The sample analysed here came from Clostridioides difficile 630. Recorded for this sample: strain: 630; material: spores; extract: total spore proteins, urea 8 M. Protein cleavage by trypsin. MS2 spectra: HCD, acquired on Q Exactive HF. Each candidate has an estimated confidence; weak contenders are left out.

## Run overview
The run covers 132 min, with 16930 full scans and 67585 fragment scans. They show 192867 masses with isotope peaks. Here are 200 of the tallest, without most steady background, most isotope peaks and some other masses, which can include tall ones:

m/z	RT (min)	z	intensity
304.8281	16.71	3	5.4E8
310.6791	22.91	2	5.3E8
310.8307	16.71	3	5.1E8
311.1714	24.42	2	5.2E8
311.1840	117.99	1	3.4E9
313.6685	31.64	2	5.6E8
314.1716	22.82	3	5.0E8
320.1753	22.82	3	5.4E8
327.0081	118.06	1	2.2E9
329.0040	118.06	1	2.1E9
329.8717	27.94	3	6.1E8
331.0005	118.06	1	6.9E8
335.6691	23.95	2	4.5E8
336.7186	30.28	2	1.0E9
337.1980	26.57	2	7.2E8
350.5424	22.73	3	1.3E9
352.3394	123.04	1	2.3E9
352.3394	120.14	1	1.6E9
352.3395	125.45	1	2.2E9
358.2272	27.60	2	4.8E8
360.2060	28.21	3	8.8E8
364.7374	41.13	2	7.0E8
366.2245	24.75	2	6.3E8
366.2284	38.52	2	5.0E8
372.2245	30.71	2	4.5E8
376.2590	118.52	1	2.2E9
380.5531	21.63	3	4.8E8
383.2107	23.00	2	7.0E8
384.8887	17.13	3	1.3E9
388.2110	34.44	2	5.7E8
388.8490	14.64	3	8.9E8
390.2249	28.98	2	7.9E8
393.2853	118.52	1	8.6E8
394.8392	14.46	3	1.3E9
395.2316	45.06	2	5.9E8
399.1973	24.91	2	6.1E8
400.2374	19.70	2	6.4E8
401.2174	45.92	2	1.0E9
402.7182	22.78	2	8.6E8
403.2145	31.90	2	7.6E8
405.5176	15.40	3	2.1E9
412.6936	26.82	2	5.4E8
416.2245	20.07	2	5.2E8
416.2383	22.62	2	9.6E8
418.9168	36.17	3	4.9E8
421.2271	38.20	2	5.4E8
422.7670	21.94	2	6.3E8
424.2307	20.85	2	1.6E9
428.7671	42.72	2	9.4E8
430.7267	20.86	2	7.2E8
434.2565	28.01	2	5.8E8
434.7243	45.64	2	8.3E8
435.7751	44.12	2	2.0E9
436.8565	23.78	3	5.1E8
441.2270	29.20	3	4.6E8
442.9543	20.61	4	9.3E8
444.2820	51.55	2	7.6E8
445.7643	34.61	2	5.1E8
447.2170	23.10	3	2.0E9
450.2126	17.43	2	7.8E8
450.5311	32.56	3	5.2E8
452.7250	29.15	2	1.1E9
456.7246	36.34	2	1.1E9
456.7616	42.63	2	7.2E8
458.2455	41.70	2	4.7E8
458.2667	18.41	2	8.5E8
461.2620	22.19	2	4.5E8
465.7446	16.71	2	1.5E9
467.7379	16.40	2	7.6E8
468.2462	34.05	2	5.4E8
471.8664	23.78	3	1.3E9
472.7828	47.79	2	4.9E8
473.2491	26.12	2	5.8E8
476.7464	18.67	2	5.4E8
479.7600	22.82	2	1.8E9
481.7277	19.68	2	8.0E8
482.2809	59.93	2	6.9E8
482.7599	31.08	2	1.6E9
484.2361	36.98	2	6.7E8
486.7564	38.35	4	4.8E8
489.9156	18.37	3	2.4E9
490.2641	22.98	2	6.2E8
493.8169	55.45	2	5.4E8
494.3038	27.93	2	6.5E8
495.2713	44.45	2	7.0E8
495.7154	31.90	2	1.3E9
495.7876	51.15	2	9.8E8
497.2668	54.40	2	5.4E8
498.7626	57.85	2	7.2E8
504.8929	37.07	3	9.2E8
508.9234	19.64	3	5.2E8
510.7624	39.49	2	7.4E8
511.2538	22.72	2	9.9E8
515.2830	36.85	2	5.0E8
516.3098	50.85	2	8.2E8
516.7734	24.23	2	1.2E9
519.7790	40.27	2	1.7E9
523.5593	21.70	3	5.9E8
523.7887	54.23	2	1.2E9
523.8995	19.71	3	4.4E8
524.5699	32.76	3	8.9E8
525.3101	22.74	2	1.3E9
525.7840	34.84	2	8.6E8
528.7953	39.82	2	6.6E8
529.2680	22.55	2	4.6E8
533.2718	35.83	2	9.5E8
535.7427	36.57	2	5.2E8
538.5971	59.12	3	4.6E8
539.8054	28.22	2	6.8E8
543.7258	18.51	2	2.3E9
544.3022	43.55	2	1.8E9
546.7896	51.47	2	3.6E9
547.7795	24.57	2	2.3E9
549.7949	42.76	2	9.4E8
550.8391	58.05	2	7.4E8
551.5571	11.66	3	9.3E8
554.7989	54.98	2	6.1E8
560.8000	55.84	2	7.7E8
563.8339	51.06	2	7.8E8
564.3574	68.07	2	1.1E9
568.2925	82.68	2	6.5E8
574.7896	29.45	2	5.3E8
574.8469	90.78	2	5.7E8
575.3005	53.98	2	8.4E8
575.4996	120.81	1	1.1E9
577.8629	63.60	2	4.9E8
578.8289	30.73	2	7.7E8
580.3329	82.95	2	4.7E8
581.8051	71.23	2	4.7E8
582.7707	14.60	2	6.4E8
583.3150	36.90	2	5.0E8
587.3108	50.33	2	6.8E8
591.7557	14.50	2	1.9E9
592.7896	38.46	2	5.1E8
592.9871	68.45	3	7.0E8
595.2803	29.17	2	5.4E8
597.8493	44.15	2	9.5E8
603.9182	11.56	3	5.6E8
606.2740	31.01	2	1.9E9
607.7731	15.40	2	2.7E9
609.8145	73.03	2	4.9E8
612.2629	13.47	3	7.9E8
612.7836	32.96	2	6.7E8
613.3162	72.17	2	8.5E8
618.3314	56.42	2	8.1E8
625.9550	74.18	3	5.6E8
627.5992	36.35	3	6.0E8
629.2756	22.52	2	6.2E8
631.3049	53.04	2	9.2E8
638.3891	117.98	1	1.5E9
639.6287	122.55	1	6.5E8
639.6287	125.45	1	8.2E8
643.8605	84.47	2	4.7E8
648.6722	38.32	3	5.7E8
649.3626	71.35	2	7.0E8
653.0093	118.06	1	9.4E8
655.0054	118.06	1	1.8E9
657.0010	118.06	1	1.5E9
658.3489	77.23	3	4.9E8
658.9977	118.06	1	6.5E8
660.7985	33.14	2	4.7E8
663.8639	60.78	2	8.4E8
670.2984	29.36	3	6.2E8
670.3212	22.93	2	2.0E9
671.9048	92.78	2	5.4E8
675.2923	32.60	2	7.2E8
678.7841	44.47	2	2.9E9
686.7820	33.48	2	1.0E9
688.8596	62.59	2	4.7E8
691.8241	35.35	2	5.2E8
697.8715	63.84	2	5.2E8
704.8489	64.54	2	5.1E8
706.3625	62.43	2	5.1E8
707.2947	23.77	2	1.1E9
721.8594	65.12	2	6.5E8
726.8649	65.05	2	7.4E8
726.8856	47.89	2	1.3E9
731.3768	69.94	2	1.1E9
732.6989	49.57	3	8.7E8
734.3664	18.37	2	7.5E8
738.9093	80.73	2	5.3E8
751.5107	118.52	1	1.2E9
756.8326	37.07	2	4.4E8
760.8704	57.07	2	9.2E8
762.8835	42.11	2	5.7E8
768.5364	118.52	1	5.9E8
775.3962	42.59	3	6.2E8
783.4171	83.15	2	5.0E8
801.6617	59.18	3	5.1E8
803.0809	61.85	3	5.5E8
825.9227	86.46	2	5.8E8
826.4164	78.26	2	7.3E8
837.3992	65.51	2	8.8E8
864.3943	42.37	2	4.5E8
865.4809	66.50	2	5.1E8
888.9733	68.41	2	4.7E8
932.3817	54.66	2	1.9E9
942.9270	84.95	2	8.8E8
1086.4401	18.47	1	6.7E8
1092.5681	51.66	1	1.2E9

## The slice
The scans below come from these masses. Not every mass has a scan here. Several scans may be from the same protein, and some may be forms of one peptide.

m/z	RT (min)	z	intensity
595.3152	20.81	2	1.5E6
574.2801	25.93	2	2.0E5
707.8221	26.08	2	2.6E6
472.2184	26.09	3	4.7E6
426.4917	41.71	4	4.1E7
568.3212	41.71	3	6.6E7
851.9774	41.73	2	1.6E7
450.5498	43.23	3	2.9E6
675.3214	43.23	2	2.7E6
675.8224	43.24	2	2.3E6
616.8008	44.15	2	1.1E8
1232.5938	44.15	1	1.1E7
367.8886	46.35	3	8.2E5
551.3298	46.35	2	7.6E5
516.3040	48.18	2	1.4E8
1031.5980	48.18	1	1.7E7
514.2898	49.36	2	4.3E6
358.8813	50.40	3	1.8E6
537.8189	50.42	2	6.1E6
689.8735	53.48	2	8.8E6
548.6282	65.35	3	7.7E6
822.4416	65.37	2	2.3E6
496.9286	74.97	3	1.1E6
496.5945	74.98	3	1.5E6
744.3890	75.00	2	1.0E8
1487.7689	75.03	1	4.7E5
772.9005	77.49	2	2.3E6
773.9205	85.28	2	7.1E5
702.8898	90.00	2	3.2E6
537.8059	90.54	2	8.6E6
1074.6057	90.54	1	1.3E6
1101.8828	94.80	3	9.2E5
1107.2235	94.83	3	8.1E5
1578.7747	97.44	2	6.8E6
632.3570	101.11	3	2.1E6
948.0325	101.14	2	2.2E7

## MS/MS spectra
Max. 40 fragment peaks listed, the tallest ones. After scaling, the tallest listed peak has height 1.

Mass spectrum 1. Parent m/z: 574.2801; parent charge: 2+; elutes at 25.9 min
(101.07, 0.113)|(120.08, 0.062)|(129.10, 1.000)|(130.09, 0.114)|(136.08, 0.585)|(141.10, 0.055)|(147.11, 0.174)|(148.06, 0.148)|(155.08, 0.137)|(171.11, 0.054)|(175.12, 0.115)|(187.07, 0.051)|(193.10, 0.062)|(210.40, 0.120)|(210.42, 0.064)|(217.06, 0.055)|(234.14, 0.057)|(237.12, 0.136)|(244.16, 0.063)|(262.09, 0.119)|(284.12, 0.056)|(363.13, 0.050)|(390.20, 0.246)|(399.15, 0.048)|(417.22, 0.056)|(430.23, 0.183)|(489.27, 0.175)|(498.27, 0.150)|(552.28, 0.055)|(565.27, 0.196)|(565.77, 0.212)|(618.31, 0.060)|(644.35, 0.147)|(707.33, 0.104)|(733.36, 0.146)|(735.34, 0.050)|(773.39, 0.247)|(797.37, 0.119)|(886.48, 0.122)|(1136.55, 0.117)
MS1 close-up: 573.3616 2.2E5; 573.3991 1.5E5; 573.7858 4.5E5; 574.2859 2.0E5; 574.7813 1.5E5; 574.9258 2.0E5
Call: M[+15.9949]NLENINQR
Confidence: 0.99
Source protein: bis(5'-nucleosyl)-tetraphosphatase (symmetrical) (CD630_25230, Q182K9)
Ion assignments: 175.12 y1, 417.22 y3, 644.35 y5, 773.39 y6, 886.48 y7, 262.09 b2, 565.27 parent-H2O 2+, 565.77 parent-NH3 2+, 101.07 Q immonium

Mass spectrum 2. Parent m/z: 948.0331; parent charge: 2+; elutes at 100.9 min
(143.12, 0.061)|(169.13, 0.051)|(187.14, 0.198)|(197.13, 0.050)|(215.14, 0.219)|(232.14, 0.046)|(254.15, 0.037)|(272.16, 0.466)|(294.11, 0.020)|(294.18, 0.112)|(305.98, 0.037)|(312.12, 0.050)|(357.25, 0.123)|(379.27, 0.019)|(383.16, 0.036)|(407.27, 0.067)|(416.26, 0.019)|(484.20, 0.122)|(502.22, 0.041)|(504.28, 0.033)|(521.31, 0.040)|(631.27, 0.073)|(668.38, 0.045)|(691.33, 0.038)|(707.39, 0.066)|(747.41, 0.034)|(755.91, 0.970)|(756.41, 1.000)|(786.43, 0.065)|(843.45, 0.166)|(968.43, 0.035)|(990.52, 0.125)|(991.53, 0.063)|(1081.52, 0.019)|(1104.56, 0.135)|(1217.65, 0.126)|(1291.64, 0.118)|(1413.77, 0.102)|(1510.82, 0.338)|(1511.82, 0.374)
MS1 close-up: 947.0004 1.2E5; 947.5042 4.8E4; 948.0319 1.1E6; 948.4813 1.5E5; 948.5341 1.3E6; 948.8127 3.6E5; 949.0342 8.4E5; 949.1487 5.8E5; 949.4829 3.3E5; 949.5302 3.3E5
Call: TLGIPPVLNFGPC[+57.0215]LAIGR
Confidence: 0.99
Source protein: Carbon monoxide dehydrogenase (cooS, Q18CR1)
Ion assignments: 232.14 y2, 416.26 y4, 786.43 y7, 843.45 y8, 990.52 y9, 1104.56 y10, 1217.65 y11, 1413.77 y13, 707.39 y13 2+, 1510.82 y14, 755.91 y14 2+, 215.14 b2, 272.16 b3, 747.41 y14-NH3 2+, 197.13 b2-H2O, 254.15 b3-H2O, 187.14 a2, 294.18 int. PPV, 407.27 int. IPPV, 521.31 int. PPVLN, 668.38 int. PPVLNF, 756.41 y14 2+ M+1, 1511.82 y14 M+1

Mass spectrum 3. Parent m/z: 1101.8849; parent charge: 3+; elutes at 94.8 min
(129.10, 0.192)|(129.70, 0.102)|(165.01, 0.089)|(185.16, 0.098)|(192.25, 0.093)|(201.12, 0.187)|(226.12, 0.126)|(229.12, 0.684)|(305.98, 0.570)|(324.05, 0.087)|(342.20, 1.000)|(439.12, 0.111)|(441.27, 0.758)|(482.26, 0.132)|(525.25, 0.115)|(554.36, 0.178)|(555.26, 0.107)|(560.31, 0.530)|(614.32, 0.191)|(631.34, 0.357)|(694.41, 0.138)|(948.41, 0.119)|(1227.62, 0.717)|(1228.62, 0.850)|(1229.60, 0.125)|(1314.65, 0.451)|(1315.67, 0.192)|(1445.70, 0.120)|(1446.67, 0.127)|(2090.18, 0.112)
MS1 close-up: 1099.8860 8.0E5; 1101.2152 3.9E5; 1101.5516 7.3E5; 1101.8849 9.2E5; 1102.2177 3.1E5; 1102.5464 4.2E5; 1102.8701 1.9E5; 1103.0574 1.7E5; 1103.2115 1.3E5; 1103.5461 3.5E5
Call: DIIVLSAGC[+57.0215]STGGLENVGLMSPGAEELAGENLK selected as M+2
Confidence: 0.85
Source protein: Carbon monoxide dehydrogenase (cooS, Q18CR1)
Ion assignments: 560.31 y5, 631.34 y6, 1227.62 y12, 614.32 y12 2+, 1314.65 y13, 1445.70 y14, 229.12 b2, 342.20 b3, 441.27 b4, 554.36 b5, 129.10 y1-H2O, 694.41 b7-H2O, 201.12 a2, 226.12 int. PGA, 1228.62 y12 M+1

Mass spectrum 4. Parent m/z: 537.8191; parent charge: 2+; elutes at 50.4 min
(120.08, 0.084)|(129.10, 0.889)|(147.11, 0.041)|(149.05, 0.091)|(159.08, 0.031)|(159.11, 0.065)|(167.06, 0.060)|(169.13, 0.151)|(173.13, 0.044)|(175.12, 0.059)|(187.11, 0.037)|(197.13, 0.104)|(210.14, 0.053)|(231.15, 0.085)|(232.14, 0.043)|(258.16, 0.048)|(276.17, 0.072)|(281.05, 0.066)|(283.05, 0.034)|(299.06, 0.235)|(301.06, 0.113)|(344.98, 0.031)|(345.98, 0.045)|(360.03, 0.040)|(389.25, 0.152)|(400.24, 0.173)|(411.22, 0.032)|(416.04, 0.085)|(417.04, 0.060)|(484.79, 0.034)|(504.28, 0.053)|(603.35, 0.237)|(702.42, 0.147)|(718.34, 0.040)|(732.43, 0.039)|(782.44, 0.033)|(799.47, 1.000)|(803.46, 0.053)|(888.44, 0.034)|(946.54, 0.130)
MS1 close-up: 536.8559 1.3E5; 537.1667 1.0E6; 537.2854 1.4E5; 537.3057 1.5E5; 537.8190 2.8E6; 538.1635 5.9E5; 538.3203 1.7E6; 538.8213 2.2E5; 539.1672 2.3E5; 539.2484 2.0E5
Call: KFPVVDTLR
Confidence: 0.99
Source protein: bis(5'-nucleosyl)-tetraphosphatase (symmetrical) (CD630_25230, Q182K9)
Ion assignments: 175.12 y1, 389.25 y3, 504.28 y4, 603.35 y5, 702.42 y6, 799.47 y7, 400.24 y7 2+, 946.54 y8, 276.17 b2, 782.44 y7-NH3, 258.16 b2-H2O, 169.13 int. PV-CO, 197.13 int. PV, 411.22 int. PVVD, 120.08 F immonium

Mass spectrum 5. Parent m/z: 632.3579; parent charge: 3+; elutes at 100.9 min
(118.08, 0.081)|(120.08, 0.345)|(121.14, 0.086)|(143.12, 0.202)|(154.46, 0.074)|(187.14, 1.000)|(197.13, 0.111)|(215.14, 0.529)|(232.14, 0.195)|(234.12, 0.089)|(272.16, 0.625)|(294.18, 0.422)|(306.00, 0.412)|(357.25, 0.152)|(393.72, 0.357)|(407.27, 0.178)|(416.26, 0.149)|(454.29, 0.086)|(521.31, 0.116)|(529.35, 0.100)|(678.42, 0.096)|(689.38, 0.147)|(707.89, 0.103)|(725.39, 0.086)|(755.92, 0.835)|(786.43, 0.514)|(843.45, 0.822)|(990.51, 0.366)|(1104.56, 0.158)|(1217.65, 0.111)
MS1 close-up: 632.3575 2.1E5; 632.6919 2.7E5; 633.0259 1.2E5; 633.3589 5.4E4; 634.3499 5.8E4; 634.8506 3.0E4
The same neutral mass as scan 2, at another charge and at about the same time. Shared peaks include that scan's y2, y4, y7, y8, y9, y10, y11 and y14 2+.
Call: TLGIPPVLNFGPC[+57.0215]LAIGR
Confidence: 0.99
Source protein: Carbon monoxide dehydrogenase (cooS, Q18CR1)
Ion assignments: 232.14 y2, 416.26 y4, 529.35 y5, 689.38 y6, 786.43 y7, 393.72 y7 2+, 843.45 y8, 990.51 y9, 1104.56 y10, 1217.65 y11, 755.92 y14 2+, 215.14 b2, 272.16 b3, 678.42 b7, 197.13 b2-H2O, 187.14 a2, 294.18 int. PPV, 407.27 int. IPPV, 120.08 F immonium

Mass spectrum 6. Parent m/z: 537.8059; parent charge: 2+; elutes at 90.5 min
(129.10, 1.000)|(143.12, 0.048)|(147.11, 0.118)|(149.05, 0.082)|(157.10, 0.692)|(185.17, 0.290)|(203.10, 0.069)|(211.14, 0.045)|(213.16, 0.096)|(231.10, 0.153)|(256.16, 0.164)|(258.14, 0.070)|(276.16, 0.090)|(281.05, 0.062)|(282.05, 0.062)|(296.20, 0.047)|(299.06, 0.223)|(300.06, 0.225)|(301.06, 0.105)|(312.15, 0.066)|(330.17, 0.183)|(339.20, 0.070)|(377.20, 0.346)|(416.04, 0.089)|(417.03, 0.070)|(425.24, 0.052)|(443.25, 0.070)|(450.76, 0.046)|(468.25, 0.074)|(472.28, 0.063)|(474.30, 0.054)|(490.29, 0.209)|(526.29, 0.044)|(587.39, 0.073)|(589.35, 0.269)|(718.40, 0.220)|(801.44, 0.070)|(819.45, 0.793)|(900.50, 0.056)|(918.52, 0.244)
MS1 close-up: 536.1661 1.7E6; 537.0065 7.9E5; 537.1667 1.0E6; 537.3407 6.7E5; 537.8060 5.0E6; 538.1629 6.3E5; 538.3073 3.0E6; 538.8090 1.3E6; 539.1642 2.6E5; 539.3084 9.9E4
Call: [+43.0058]-LVTEVLTEK
Confidence: 0.90
Source protein: Carbon monoxide dehydrogenase (cooS, Q18CR1)
Ion assignments: 147.11 y1, 276.16 y2, 377.20 y3, 490.29 y4, 589.35 y5, 718.40 y6, 819.45 y7, 918.52 y8, 157.10 b1, 256.16 b2, 258.14 y2-H2O, 472.28 y4-H2O, 801.44 y7-H2O, 900.50 y8-H2O, 450.76 y8-H2O 2+, 339.20 b3-H2O, 468.25 b4-H2O, 129.10 a1, 185.17 int. VL-CO, 203.10 int. TE-CO, 213.16 int. VL, 231.10 int. TE, 312.15 int. VTE-H2O, 330.17 int. VTE, 443.25 int. TEVL

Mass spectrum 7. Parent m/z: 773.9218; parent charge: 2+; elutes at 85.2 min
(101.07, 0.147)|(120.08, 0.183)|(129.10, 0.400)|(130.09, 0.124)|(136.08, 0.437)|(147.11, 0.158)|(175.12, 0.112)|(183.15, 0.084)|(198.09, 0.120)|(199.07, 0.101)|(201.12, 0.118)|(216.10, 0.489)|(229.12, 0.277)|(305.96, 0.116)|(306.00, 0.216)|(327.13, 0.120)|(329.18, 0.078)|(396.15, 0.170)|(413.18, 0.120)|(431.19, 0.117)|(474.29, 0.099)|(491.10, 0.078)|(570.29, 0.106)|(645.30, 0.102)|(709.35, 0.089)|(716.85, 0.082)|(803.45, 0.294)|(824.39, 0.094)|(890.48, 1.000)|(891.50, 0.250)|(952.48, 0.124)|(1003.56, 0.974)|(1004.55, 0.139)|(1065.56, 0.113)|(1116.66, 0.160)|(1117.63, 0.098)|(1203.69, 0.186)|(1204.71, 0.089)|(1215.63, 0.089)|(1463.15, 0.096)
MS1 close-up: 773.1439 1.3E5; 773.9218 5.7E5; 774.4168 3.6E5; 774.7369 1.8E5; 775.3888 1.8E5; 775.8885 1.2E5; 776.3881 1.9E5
Call: TNQSLISTIDEVVK
Confidence: 0.99
Source protein: Toxic anion resistance protein (CD630_23360, Q185L1)
Ion assignments: 147.11 y1, 474.29 y4, 803.45 y7, 890.48 y8, 1003.56 y9, 1116.66 y10, 1203.69 y11, 216.10 b2, 431.19 b4, 129.10 y1-H2O, 130.09 y1-NH3, 198.09 b2-H2O, 199.07 b2-NH3, 327.13 b3-NH3, 413.18 b4-H2O, 201.12 int. SL, 229.12 int. ID, 329.18 int. QSL, 101.07 Q immonium

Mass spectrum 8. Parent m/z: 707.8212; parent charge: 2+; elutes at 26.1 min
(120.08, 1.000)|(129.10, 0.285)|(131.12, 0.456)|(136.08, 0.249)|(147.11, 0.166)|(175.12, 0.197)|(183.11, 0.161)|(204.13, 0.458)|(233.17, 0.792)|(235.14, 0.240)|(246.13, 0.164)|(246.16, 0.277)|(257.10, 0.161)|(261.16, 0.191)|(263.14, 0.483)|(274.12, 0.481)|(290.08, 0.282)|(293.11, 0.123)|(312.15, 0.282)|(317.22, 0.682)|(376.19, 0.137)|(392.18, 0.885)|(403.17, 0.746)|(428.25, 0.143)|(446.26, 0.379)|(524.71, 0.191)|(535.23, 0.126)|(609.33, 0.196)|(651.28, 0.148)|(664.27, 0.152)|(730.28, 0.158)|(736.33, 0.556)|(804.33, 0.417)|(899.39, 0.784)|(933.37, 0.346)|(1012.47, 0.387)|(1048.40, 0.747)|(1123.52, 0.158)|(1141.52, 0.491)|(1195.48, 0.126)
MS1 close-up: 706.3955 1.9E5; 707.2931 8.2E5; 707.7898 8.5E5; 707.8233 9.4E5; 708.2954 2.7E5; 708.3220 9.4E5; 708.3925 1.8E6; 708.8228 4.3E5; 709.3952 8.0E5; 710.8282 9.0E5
Call: LC[+57.0215]EIYGC[+57.0215]DKEK
Confidence: 0.99
Source protein: bis(5'-nucleosyl)-tetraphosphatase (symmetrical) (CD630_25230, Q182K9)
Ion assignments: 147.11 y1, 899.39 y7, 1012.47 y8, 1141.52 y9, 651.28 y10 2+, 274.12 b2, 403.17 b3, 736.33 b6, 129.10 y1-H2O, 246.13 a2, 136.08 Y immonium

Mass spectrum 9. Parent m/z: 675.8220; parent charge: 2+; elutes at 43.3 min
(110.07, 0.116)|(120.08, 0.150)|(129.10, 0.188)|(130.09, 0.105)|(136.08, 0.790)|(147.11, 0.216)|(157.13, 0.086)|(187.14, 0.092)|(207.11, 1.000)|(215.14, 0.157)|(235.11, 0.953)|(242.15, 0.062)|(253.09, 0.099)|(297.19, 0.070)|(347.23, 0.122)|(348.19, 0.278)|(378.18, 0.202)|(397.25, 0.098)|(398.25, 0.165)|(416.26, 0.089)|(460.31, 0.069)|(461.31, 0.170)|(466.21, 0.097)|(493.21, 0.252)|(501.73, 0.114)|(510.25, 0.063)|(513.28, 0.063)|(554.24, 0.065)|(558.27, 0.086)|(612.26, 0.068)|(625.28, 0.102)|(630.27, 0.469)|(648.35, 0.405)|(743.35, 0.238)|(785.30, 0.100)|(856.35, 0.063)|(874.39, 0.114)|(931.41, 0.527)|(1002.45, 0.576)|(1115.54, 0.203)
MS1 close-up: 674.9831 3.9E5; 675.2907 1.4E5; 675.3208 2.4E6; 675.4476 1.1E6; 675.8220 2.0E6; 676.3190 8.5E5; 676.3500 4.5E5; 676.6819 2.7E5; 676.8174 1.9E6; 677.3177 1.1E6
Call: AYLAGMIHDC[+57.0215]AK selected as M+1
Confidence: 0.99
Source protein: bis(5'-nucleosyl)-tetraphosphatase (symmetrical) (CD630_25230, Q182K9)
Ion assignments: 147.11 y1, 378.18 y3, 493.21 y4, 630.27 y5, 743.35 y6, 874.39 y7, 931.41 y8, 466.21 y8 2+, 1002.45 y9, 501.73 y9 2+, 1115.54 y10, 558.27 y10 2+, 235.11 b2, 348.19 b3, 129.10 y1-H2O, 130.09 y1-NH3, 612.26 y5-H2O, 207.11 a2, 242.15 int. LAG, 253.09 int. HD, 110.07 H immonium, 136.08 Y immonium

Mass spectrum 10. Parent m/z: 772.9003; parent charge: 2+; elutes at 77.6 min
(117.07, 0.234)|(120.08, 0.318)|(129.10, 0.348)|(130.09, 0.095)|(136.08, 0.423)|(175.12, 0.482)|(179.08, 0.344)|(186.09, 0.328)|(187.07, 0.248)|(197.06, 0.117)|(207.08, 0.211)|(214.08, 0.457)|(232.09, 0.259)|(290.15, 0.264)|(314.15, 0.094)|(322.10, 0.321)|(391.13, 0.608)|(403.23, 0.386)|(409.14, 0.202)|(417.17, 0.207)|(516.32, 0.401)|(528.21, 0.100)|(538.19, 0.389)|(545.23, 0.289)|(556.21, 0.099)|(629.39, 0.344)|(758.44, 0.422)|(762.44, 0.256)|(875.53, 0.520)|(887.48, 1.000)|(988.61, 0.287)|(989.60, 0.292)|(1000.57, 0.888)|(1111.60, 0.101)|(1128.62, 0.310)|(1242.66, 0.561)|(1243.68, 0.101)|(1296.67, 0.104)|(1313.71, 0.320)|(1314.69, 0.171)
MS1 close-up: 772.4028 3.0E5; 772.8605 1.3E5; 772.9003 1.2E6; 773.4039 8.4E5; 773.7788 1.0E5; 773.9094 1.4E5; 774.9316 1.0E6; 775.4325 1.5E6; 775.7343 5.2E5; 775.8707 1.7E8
Call: [+57.0215]-SSANQLEEIIIDR
Confidence: 0.65
Source protein: Carbon monoxide dehydrogenase (cooS, Q18CR1), if the peptide is right
Ion assignments: 175.12 y1, 290.15 y2, 403.23 y3, 516.32 y4, 629.39 y5, 758.44 y6, 887.48 y7, 1000.57 y8, 1128.62 y9, 1242.66 y10, 1313.71 y11, 232.09 b2, 417.17 b4, 545.23 b5, 1111.60 y9-NH3, 1296.67 y11-NH3, 214.08 b2-H2O, 528.21 b5-NH3, 117.07 a1, 186.09 int. AN, 314.15 int. ANQ

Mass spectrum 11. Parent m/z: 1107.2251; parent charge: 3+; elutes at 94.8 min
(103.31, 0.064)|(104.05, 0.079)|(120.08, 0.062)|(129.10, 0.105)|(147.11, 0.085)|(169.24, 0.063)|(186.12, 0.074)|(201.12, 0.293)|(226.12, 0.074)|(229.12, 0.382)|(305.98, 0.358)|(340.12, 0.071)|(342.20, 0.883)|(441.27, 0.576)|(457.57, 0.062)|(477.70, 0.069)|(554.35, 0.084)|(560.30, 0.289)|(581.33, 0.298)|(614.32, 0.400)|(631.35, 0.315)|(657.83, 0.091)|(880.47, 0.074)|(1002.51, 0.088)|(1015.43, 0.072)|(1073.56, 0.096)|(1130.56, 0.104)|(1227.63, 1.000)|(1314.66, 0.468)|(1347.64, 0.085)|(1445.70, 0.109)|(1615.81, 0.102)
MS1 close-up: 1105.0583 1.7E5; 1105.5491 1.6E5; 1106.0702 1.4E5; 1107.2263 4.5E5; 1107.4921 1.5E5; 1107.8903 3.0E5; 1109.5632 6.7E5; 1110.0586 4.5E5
Call: DIIVLSAGC[+57.0215]STGGLENVGLM[+15.9949]SPGAEELAGENLK selected as M+2
Confidence: 0.80
Other possibilities: DIIVLSAGC[+57.0215]STGGLEN[+0.9840]VGLM[+15.9949]SPGAEELAGENLK selected as M+1 0.10
The extra dalton could be deamidation or an isotope peak.
Source protein: Carbon monoxide dehydrogenase (cooS, Q18CR1)
Ion assignments, assuming the first: 147.11 y1, 560.30 y5, 631.35 y6, 1002.51 y9, 1073.56 y10, 1130.56 y11, 1227.63 y12, 614.32 y12 2+, 1314.66 y13, 657.83 y13 2+, 229.12 b2, 342.20 b3, 441.27 b4, 554.35 b5, 129.10 y1-H2O, 201.12 a2, 226.12 int. PGA, 104.05 M immonium

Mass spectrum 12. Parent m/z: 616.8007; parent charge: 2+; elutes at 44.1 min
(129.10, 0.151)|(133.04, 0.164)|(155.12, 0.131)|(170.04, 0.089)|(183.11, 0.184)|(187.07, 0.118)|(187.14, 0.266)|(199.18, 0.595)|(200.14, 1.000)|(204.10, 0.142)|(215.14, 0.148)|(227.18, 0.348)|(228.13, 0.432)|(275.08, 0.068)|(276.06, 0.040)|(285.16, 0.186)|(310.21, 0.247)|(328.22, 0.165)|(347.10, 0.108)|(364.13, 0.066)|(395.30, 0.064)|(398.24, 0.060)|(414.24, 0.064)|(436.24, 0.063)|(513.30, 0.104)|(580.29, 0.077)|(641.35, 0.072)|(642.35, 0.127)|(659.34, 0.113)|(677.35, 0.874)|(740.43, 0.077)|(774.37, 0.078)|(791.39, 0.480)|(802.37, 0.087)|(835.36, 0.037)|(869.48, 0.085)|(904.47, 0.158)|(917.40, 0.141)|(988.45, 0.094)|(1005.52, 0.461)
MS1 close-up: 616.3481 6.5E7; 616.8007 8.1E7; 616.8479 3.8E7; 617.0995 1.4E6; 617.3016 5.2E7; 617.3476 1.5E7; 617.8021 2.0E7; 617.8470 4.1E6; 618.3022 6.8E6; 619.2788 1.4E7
Call: NLGLKDVEC[+57.0215]NA
Confidence: 0.99
Source protein: Carbon monoxide dehydrogenase (cooS, Q18CR1)
Ion assignments: 204.10 y2, 364.13 y3, 835.36 y7, 228.13 b2, 285.16 b3, 398.24 b4, 641.35 b6, 740.43 b7, 869.48 b8, 187.07 y2-NH3, 347.10 y3-NH3, 988.45 y9-NH3, 200.14 a2, 414.24 int. GLKD, 133.04 C(cam) immonium
Probably mixed in: ILTINPGSTSTK/2 at m/z 616.35, with 227.18 b2, 328.22 b3, 436.24 y4, 580.29 y6, 677.35 y7, 791.39 y8, 904.47 y9, 1005.52 y10

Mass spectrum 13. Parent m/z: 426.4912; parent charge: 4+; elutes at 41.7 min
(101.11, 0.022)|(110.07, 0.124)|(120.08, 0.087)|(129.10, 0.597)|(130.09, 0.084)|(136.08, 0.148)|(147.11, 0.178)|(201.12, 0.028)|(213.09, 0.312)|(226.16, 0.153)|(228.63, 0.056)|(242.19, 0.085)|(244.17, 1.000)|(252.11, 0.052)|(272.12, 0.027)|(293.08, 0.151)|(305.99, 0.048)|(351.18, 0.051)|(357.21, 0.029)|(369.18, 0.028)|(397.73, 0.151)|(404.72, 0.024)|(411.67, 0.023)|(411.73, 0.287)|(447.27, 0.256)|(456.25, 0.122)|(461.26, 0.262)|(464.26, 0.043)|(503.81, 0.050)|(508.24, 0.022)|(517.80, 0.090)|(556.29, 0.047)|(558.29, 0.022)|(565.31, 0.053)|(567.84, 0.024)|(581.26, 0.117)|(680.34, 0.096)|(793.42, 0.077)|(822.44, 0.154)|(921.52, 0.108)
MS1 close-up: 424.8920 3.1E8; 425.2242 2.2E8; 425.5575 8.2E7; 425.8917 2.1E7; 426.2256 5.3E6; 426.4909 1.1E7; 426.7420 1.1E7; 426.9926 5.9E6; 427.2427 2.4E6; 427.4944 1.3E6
Call: LKDLTGGHVIVNPDPK
Confidence: 0.99
Source protein: Carbon monoxide dehydrogenase (cooS, Q18CR1)
Ion assignments: 147.11 y1, 244.17 y2, 456.25 y4, 228.63 y4 2+, 242.19 b2, 357.21 b3, 822.44 b8, 411.73 b8 2+, 921.52 b9, 461.26 b9 2+, 517.80 b10 2+, 129.10 y1-H2O, 130.09 y1-NH3, 226.16 y2-H2O, 558.29 y11-NH3 2+, 213.09 int. PD, 252.11 int. GGH, 351.18 int. GGHV, 101.11 K immonium, 110.07 H immonium

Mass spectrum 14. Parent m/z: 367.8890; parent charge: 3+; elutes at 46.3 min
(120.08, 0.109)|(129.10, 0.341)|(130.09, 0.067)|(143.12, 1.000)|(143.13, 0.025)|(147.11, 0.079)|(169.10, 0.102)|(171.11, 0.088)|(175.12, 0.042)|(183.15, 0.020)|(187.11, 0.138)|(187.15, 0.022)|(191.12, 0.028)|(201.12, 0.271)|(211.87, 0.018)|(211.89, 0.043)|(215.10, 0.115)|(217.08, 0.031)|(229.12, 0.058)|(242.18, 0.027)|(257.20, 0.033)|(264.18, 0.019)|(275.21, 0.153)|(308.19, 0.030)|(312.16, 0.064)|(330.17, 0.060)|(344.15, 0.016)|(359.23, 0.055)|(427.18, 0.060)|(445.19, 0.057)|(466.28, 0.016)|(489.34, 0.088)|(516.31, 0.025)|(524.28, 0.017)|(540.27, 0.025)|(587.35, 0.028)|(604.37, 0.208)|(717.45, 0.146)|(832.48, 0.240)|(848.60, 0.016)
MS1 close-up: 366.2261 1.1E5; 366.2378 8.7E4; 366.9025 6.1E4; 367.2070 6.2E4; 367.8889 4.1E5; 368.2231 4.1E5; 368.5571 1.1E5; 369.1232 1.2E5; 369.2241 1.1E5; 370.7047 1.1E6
Call: GIVDIDTIKK
Confidence: 0.99
Source protein: Toxic anion resistance protein (CD630_23360, Q185L1)
Ion assignments: 147.11 y1, 275.21 y2, 489.34 y4, 604.37 y5, 717.45 y6, 359.23 y6 2+, 832.48 y7, 171.11 b2, 129.10 y1-H2O, 130.09 y1-NH3, 257.20 y2-H2O, 143.12 a2, 242.18 a3, 187.11 int. VD-CO, 201.12 int. DI-CO, 215.10 int. VD, 217.08 int. DT, 229.12 int. DI, 312.16 int. IDT-H2O, 330.17 int. IDT, 344.15 int. DID, 445.19 int. DIDT

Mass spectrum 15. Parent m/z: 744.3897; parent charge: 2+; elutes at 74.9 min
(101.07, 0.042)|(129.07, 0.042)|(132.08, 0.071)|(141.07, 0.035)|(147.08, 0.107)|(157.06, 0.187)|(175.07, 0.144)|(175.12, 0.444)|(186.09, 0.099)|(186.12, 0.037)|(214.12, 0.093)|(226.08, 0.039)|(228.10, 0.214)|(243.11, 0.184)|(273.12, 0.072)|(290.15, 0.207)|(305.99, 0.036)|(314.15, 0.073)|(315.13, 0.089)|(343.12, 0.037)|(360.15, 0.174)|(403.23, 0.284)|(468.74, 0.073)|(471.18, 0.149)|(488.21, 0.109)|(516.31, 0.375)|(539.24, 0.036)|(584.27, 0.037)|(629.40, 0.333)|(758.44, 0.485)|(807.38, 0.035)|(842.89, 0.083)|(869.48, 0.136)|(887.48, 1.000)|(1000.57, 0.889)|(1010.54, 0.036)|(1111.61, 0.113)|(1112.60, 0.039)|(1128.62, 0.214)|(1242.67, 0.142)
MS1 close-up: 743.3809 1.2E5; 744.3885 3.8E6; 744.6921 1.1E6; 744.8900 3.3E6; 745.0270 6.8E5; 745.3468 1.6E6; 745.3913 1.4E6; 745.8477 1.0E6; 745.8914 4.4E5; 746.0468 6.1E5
Call: SSANQLEEIIIDR
Confidence: 0.99
Source protein: Carbon monoxide dehydrogenase (cooS, Q18CR1)
Ion assignments: 175.12 y1, 290.15 y2, 403.23 y3, 516.31 y4, 629.40 y5, 758.44 y6, 887.48 y7, 1000.57 y8, 1128.62 y9, 1242.67 y10, 175.07 b2, 360.15 b4, 488.21 b5, 273.12 y2-NH3, 869.48 y7-H2O, 1111.61 y9-NH3, 157.06 b2-H2O, 228.10 b3-H2O, 343.12 b4-NH3, 471.18 b5-NH3, 584.27 b6-NH3, 147.08 a2, 186.09 int. AN, 243.11 int. NQ, 314.15 int. ANQ, 101.07 Q immonium

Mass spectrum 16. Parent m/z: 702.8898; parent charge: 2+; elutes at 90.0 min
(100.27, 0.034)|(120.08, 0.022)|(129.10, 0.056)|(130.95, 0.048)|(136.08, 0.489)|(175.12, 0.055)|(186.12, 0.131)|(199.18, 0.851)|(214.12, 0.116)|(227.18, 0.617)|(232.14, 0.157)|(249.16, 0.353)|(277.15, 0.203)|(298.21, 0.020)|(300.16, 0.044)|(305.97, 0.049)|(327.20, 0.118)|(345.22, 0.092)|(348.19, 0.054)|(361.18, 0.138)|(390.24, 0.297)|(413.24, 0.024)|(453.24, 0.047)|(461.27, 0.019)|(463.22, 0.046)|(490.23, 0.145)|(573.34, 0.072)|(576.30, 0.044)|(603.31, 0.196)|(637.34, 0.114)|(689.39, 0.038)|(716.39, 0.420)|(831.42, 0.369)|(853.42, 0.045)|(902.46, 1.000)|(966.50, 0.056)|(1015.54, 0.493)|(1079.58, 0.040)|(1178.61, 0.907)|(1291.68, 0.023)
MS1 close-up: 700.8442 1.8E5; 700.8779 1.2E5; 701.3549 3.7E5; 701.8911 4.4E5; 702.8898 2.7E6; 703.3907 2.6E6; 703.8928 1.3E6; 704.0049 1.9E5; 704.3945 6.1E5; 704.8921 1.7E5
Call: IIYIADLIEEGR
Confidence: 0.99
Source protein: bis(5'-nucleosyl)-tetraphosphatase (symmetrical) (CD630_25230, Q182K9)
Ion assignments: 175.12 y1, 232.14 y2, 361.18 y3, 490.23 y4, 603.31 y5, 716.39 y6, 831.42 y7, 902.46 y8, 1015.54 y9, 1178.61 y10, 1291.68 y11, 227.18 b2, 390.24 b3, 689.39 b6, 637.34 y11-H2O 2+, 199.18 a2, 249.16 int. IY-CO, 277.15 int. IY, 300.16 int. IAD, 348.19 int. YIA, 413.24 int. IADL, 461.27 int. IYIA, 463.22 int. YIAD, 136.08 Y immonium

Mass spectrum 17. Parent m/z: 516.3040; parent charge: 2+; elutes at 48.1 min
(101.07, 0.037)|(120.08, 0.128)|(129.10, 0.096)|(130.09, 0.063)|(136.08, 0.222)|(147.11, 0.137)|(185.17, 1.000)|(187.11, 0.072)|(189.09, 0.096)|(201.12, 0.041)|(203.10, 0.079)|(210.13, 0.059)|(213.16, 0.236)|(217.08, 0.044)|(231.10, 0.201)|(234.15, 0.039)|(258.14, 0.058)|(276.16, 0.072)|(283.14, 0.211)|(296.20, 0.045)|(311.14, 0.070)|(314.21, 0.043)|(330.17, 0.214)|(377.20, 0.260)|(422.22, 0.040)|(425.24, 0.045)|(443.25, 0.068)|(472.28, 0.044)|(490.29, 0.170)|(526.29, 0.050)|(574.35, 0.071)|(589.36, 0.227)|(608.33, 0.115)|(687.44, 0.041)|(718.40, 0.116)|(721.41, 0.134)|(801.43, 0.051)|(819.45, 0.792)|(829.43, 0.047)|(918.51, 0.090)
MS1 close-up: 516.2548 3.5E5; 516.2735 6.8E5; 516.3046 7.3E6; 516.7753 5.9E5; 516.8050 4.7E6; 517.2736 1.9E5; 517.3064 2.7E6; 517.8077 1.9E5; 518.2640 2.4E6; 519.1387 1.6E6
Against scan 6, this peptide measures about 43.00 Da lighter. Recurring here: scan 6's y1, y2, y3, y4, y5, y6, y7 and y8. Moved by the same mass: scan 6's b2 to 213.16.
Call: LVTEVLTEK
Confidence: 0.99
Source protein: Carbon monoxide dehydrogenase (cooS, Q18CR1)
Ion assignments: 147.11 y1, 276.16 y2, 377.20 y3, 490.29 y4, 589.36 y5, 718.40 y6, 819.45 y7, 918.51 y8, 213.16 b2, 314.21 b3, 443.25 b4, 129.10 y1-H2O, 130.09 y1-NH3, 258.14 y2-H2O, 472.28 y4-H2O, 801.43 y7-H2O, 296.20 b3-H2O, 425.24 b4-H2O, 185.17 a2, 201.12 int. VT, 203.10 int. TE-CO, 231.10 int. TE, 330.17 int. VTE

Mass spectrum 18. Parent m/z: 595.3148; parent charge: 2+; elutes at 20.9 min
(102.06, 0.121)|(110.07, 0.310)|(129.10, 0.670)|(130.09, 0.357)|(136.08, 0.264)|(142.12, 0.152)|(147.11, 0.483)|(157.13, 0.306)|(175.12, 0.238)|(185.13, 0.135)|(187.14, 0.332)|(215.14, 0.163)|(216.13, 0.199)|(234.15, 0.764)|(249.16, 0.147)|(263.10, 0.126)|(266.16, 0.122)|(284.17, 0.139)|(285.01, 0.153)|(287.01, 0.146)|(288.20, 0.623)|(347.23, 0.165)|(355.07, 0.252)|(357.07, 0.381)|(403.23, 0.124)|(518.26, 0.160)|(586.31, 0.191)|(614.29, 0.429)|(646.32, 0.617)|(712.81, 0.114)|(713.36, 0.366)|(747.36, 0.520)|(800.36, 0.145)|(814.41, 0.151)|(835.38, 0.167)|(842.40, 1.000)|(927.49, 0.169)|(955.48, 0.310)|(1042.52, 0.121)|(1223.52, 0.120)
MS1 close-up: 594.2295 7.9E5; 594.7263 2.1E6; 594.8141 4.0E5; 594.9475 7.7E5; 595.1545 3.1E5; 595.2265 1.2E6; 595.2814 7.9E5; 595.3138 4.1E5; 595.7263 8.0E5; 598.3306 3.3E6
Call: RQEAEVELSK selected as M+1
Confidence: 0.99
Source protein: Toxic anion resistance protein (CD630_23360, Q185L1)
Ion assignments: 147.11 y1, 234.15 y2, 347.23 y3, 614.29 b5, 713.36 b6, 842.40 b7, 955.48 b8, 1042.52 b9, 129.10 y1-H2O, 130.09 y1-NH3, 216.13 y2-H2O, 814.41 a7, 927.49 a8, 586.31 parent-NH3 2+, 102.06 E immonium

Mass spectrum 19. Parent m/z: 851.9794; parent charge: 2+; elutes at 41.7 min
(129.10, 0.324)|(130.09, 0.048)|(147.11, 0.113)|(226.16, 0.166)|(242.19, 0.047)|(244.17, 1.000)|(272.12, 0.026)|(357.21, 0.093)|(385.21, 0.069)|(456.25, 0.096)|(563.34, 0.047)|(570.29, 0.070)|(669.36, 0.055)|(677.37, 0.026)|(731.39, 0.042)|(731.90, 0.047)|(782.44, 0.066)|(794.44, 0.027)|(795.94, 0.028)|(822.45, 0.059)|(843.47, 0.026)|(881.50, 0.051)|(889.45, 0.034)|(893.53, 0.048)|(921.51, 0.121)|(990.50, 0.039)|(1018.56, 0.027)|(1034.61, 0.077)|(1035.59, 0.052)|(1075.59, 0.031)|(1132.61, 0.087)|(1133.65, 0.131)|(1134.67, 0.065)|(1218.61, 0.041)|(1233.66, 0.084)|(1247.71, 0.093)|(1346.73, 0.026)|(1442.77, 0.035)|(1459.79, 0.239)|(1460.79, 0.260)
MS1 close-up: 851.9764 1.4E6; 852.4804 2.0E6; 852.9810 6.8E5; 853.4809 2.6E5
The same neutral mass as scan 13, in a different charge state and at about the same time. Shared peaks include that scan's b2, b3, b8, b9, y1, y2 and y4.
Call: LKDLTGGHVIVNPDPK
Confidence: 0.99
Source protein: Carbon monoxide dehydrogenase (cooS, Q18CR1)
Ion assignments: 147.11 y1, 244.17 y2, 456.25 y4, 570.29 y5, 669.36 y6, 782.44 y7, 1018.56 y9, 1075.59 y10, 1132.61 y11, 1233.66 y12, 1346.73 y13, 731.39 y14 2+, 242.19 b2, 357.21 b3, 822.45 b8, 921.51 b9, 1034.61 b10, 1247.71 b12, 1459.79 b14, 129.10 y1-H2O, 130.09 y1-NH3, 226.16 y2-H2O, 1442.77 b14-NH3, 843.47 parent-NH3 2+, 731.90 y14 2+ M+1, 1460.79 b14 M+1

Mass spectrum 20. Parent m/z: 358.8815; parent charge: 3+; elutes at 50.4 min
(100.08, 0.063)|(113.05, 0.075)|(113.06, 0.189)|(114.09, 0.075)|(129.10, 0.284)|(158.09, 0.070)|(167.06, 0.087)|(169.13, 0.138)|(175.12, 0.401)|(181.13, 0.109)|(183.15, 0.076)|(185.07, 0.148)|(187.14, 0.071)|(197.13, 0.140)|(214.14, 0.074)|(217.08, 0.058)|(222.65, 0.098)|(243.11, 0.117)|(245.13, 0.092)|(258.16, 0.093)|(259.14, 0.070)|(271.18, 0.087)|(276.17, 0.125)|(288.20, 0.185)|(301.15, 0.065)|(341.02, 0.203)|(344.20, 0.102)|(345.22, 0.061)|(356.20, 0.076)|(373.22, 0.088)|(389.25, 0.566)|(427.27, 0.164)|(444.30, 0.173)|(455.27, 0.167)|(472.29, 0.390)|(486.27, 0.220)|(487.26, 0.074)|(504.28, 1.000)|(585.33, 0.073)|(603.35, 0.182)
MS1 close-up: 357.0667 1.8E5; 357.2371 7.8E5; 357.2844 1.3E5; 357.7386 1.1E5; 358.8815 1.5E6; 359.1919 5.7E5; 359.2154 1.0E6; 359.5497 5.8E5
Same neutral mass as scan 4, at another charge and at about the same time. Recurring here: scan 4's b2, y1, y3, y4 and y5.
Call: KFPVVDTLR
Confidence: 0.99
Source protein: bis(5'-nucleosyl)-tetraphosphatase (symmetrical) (CD630_25230, Q182K9)
Ion assignments: 175.12 y1, 288.20 y2, 389.25 y3, 504.28 y4, 603.35 y5, 276.17 b2, 373.22 b3, 472.29 b4, 158.09 y1-NH3, 271.18 y2-NH3, 486.27 y4-H2O, 585.33 y5-H2O, 258.16 b2-H2O, 259.14 b2-NH3, 356.20 b3-NH3, 455.27 b4-NH3, 444.30 a4, 169.13 int. PV-CO, 197.13 int. PV, 217.08 int. DT, 245.13 int. FP, 344.20 int. FPV

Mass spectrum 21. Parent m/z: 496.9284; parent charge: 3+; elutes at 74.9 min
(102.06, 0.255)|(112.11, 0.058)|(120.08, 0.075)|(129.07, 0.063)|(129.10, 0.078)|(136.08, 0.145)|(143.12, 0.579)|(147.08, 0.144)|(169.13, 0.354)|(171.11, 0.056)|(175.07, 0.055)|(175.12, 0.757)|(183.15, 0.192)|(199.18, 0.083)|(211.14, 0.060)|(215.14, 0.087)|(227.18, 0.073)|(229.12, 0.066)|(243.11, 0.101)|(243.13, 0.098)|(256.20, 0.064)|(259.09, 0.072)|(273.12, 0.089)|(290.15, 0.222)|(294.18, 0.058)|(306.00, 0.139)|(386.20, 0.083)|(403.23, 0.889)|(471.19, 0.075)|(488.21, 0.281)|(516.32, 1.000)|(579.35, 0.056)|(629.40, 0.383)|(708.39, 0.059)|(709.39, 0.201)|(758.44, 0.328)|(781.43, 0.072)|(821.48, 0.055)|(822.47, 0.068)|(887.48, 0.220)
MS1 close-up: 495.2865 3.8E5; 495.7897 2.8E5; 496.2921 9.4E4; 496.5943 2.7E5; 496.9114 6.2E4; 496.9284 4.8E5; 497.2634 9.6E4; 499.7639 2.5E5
Call: SSANQLEEIIIDR selected as M+1
Confidence: 0.99
Source protein: Carbon monoxide dehydrogenase (cooS, Q18CR1)
Ion assignments: 175.12 y1, 290.15 y2, 403.23 y3, 516.32 y4, 629.40 y5, 758.44 y6, 887.48 y7, 175.07 b2, 488.21 b5, 273.12 y2-NH3, 386.20 y3-NH3, 471.19 b5-NH3, 147.08 a2, 199.18 int. II-CO, 215.14 int. LE-CO, 227.18 int. II, 229.12 int. ID, 243.11 int. NQ, 243.13 int. LE, 259.09 int. EE, 102.06 E immonium

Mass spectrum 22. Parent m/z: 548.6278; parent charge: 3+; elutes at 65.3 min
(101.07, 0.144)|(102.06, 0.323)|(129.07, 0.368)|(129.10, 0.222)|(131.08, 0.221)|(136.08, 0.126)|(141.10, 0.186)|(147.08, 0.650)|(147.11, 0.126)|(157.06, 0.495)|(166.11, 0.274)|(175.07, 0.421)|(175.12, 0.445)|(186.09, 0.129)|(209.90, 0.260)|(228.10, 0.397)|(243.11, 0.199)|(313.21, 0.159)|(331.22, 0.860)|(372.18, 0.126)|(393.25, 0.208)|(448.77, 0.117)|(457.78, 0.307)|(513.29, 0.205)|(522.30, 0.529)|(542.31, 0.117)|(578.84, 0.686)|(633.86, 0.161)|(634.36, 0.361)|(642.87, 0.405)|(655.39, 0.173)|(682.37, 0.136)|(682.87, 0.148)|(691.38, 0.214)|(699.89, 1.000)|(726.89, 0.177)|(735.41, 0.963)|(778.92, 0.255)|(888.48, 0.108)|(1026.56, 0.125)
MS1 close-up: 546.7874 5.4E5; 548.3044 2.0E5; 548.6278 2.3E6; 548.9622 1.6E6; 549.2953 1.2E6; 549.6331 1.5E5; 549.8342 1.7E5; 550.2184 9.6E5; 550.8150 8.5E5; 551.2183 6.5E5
Call: SSANQLEEIIIDRR
Confidence: 0.99
Source protein: Carbon monoxide dehydrogenase (cooS, Q18CR1)
Ion assignments: 175.12 y1, 331.22 y2, 166.11 y2 2+, 393.25 y6 2+, 457.78 y7 2+, 522.30 y8 2+, 578.84 y9 2+, 642.87 y10 2+, 699.89 y11 2+, 735.41 y12 2+, 778.92 y13 2+, 175.07 b2, 313.21 y2-H2O, 542.31 y4-NH3, 655.39 y5-NH3, 448.77 y7-H2O 2+, 1026.56 y8-NH3, 513.29 y8-H2O 2+, 633.86 y10-H2O 2+, 634.36 y10-NH3 2+, 691.38 y11-NH3 2+, 726.89 y12-NH3 2+, 157.06 b2-H2O, 228.10 b3-H2O, 147.08 a2, 186.09 int. AN, 243.11 int. NQ, 372.18 int. LEE, 101.07 Q immonium, 102.06 E immonium

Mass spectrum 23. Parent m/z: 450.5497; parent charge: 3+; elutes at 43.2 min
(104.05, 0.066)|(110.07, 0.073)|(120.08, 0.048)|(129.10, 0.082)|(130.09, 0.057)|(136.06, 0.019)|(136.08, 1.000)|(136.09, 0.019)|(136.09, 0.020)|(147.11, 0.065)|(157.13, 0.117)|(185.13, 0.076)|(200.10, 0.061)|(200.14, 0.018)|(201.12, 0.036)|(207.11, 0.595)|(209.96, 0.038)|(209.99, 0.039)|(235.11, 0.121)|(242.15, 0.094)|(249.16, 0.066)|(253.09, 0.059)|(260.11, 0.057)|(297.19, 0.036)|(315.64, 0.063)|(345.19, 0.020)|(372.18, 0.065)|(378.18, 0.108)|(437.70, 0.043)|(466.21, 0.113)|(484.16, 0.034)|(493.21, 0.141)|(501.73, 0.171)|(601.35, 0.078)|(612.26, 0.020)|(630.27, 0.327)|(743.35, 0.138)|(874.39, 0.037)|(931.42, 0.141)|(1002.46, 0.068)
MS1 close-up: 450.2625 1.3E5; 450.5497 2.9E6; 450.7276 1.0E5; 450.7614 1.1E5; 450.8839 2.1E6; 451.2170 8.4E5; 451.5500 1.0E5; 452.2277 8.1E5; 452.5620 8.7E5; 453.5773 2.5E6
Call: AYLAGMIHDC[+57.0215]AK
Confidence: 0.99
Source protein: bis(5'-nucleosyl)-tetraphosphatase (symmetrical) (CD630_25230, Q182K9)
Ion assignments: 147.11 y1, 378.18 y3, 493.21 y4, 630.27 y5, 315.64 y5 2+, 743.35 y6, 372.18 y6 2+, 874.39 y7, 437.70 y7 2+, 931.42 y8, 466.21 y8 2+, 1002.46 y9, 501.73 y9 2+, 235.11 b2, 129.10 y1-H2O, 130.09 y1-NH3, 200.14 y2-H2O, 201.12 y2-NH3, 612.26 y5-H2O, 207.11 a2, 157.13 int. LA-CO, 185.13 int. LA, 242.15 int. LAG, 253.09 int. HD, 260.11 int. AGM, 484.16 int. HDC[+57.0215]A, 104.05 M immonium, 110.07 H immonium, 136.08 Y immonium

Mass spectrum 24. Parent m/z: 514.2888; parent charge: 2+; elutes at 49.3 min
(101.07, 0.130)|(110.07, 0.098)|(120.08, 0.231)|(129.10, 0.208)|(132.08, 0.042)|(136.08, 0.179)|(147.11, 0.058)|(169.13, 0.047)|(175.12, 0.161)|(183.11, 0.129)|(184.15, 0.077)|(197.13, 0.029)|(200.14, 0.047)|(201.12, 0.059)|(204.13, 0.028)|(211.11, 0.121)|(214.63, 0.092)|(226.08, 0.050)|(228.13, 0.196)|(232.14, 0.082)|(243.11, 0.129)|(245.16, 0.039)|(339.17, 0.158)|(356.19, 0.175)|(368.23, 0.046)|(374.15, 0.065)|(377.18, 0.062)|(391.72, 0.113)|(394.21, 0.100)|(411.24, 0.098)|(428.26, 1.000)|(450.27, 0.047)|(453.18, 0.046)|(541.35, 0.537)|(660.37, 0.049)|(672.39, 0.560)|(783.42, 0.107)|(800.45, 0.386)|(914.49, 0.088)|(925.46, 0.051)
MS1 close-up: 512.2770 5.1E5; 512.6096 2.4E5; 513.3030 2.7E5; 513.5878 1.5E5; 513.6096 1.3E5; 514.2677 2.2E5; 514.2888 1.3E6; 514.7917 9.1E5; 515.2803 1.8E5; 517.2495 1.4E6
Call: LNQMLPVGR
Confidence: 0.99
Source protein: bis(5'-nucleosyl)-tetraphosphatase (symmetrical) (CD630_25230, Q182K9)
Ion assignments: 175.12 y1, 232.14 y2, 428.26 y4, 214.63 y4 2+, 541.35 y5, 672.39 y6, 800.45 y7, 914.49 y8, 228.13 b2, 356.19 b3, 411.24 y4-NH3, 783.42 y7-NH3, 211.11 b2-NH3, 339.17 b3-NH3, 200.14 a2, 169.13 int. PV-CO, 197.13 int. PV, 243.11 int. NQ, 374.15 int. NQM, 101.07 Q immonium

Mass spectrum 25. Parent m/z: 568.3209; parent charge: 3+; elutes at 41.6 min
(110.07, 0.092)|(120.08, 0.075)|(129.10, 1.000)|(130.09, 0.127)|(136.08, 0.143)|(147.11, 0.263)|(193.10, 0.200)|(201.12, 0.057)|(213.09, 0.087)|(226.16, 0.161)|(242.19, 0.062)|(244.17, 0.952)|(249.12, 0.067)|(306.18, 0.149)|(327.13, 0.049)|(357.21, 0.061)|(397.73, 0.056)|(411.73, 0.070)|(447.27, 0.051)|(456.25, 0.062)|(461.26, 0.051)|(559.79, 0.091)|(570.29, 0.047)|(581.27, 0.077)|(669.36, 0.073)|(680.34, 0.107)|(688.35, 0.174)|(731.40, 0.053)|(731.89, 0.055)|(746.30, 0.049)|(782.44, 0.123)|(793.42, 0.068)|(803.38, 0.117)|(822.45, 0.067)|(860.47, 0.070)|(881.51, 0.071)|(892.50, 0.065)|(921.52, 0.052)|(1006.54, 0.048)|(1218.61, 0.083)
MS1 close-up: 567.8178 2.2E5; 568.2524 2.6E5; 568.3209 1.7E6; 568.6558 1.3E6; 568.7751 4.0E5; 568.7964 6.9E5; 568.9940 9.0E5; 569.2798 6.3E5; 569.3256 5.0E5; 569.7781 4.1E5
The same neutral mass as scan 19, in a different charge state and at about the same time. Recurring here: scan 19's b9, y1, y2, y4, y5, y6, y7 and y14 2+.
Call: LKDLTGGHVIVNPDPK
Confidence: 0.99
Source protein: Carbon monoxide dehydrogenase (cooS, Q18CR1)
Ion assignments: 147.11 y1, 244.17 y2, 456.25 y4, 570.29 y5, 669.36 y6, 782.44 y7, 881.51 y8, 731.40 y14 2+, 242.19 b2, 357.21 b3, 822.45 b8, 411.73 b8 2+, 921.52 b9, 461.26 b9 2+, 129.10 y1-H2O, 130.09 y1-NH3, 226.16 y2-H2O, 213.09 int. PD, 327.13 int. NPD, 110.07 H immonium, 731.89 y14 2+ M+1

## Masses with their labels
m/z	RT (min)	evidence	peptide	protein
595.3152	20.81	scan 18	RQEAEVELSK selected as M+1	Toxic anion resistance protein (Q185L1)
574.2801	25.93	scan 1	M[+15.9949]NLENINQR	bis(5'-nucleosyl)-tetraphosphatase (symmetrical) (Q182K9)
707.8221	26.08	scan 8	LC[+57.0215]EIYGC[+57.0215]DKEK	bis(5'-nucleosyl)-tetraphosphatase (symmetrical) (Q182K9)
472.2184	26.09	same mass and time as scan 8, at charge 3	LC[+57.0215]EIYGC[+57.0215]DKEK	bis(5'-nucleosyl)-tetraphosphatase (symmetrical) (Q182K9)
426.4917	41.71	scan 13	LKDLTGGHVIVNPDPK	cooS
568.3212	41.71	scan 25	LKDLTGGHVIVNPDPK	cooS
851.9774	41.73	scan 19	LKDLTGGHVIVNPDPK	cooS
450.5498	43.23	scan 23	AYLAGMIHDC[+57.0215]AK	bis(5'-nucleosyl)-tetraphosphatase (symmetrical) (Q182K9)
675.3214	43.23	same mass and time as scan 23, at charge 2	AYLAGMIHDC[+57.0215]AK	bis(5'-nucleosyl)-tetraphosphatase (symmetrical) (Q182K9)
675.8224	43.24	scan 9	AYLAGMIHDC[+57.0215]AK selected as M+1	bis(5'-nucleosyl)-tetraphosphatase (symmetrical) (Q182K9)
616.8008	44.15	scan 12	NLGLKDVEC[+57.0215]NA	cooS
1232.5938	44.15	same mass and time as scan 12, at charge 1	NLGLKDVEC[+57.0215]NA	cooS
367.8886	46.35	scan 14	GIVDIDTIKK	Toxic anion resistance protein (Q185L1)
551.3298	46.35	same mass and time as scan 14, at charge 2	GIVDIDTIKK	Toxic anion resistance protein (Q185L1)
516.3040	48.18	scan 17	LVTEVLTEK	cooS
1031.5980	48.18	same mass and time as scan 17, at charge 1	LVTEVLTEK	cooS
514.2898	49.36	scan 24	LNQMLPVGR	bis(5'-nucleosyl)-tetraphosphatase (symmetrical) (Q182K9)
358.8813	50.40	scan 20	KFPVVDTLR	bis(5'-nucleosyl)-tetraphosphatase (symmetrical) (Q182K9)
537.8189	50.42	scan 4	KFPVVDTLR	bis(5'-nucleosyl)-tetraphosphatase (symmetrical) (Q182K9)
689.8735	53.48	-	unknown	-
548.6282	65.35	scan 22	SSANQLEEIIIDRR	cooS
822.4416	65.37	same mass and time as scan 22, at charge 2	SSANQLEEIIIDRR	cooS
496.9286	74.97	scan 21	SSANQLEEIIIDR selected as M+1	cooS
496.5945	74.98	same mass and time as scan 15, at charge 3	SSANQLEEIIIDR	cooS
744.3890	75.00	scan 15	SSANQLEEIIIDR	cooS
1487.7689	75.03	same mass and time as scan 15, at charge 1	SSANQLEEIIIDR	cooS
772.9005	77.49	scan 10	[+57.0215]-SSANQLEEIIIDR (uncertain)	cooS, if the peptide is right
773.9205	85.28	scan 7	TNQSLISTIDEVVK	Toxic anion resistance protein (Q185L1)
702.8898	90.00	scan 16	IIYIADLIEEGR	bis(5'-nucleosyl)-tetraphosphatase (symmetrical) (Q182K9)
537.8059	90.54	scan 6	[+43.0058]-LVTEVLTEK	cooS
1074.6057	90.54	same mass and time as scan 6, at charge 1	[+43.0058]-LVTEVLTEK	cooS
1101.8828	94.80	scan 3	DIIVLSAGC[+57.0215]STGGLENVGLMSPGAEELAGENLK selected as M+2	cooS
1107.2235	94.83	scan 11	DIIVLSAGC[+57.0215]STGGLENVGLM[+15.9949]SPGAEELAGENLK selected as M+2 (uncertain)	cooS
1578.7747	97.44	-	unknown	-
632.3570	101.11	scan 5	TLGIPPVLNFGPC[+57.0215]LAIGR	cooS
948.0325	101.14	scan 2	TLGIPPVLNFGPC[+57.0215]LAIGR	cooS

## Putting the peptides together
- Scans 1, 4, 8, 9, 16, 20, 23 and 24: 6 peptides of bis(5'-nucleosyl)-tetraphosphatase (symmetrical) (CD630_25230, Q182K9). These scans cover residues 1-18, 32-54 and 123-143 of its 190 residues.
- Scans 2, 3, 5, 6, 11, 12, 13, 15, 17, 19, 21, 22 and 25: 7 peptides of Carbon monoxide dehydrogenase (cooS, Q18CR1). These scans cover residues 469-501, 506-523, 583-621 and 623-633 of its 633 residues. Scan 10 may belong here too.
- Scans 7, 14 and 18: 3 peptides of Toxic anion resistance protein (CD630_23360, Q185L1). These scans cover residues 329-352 and 361-370 of its 385 residues.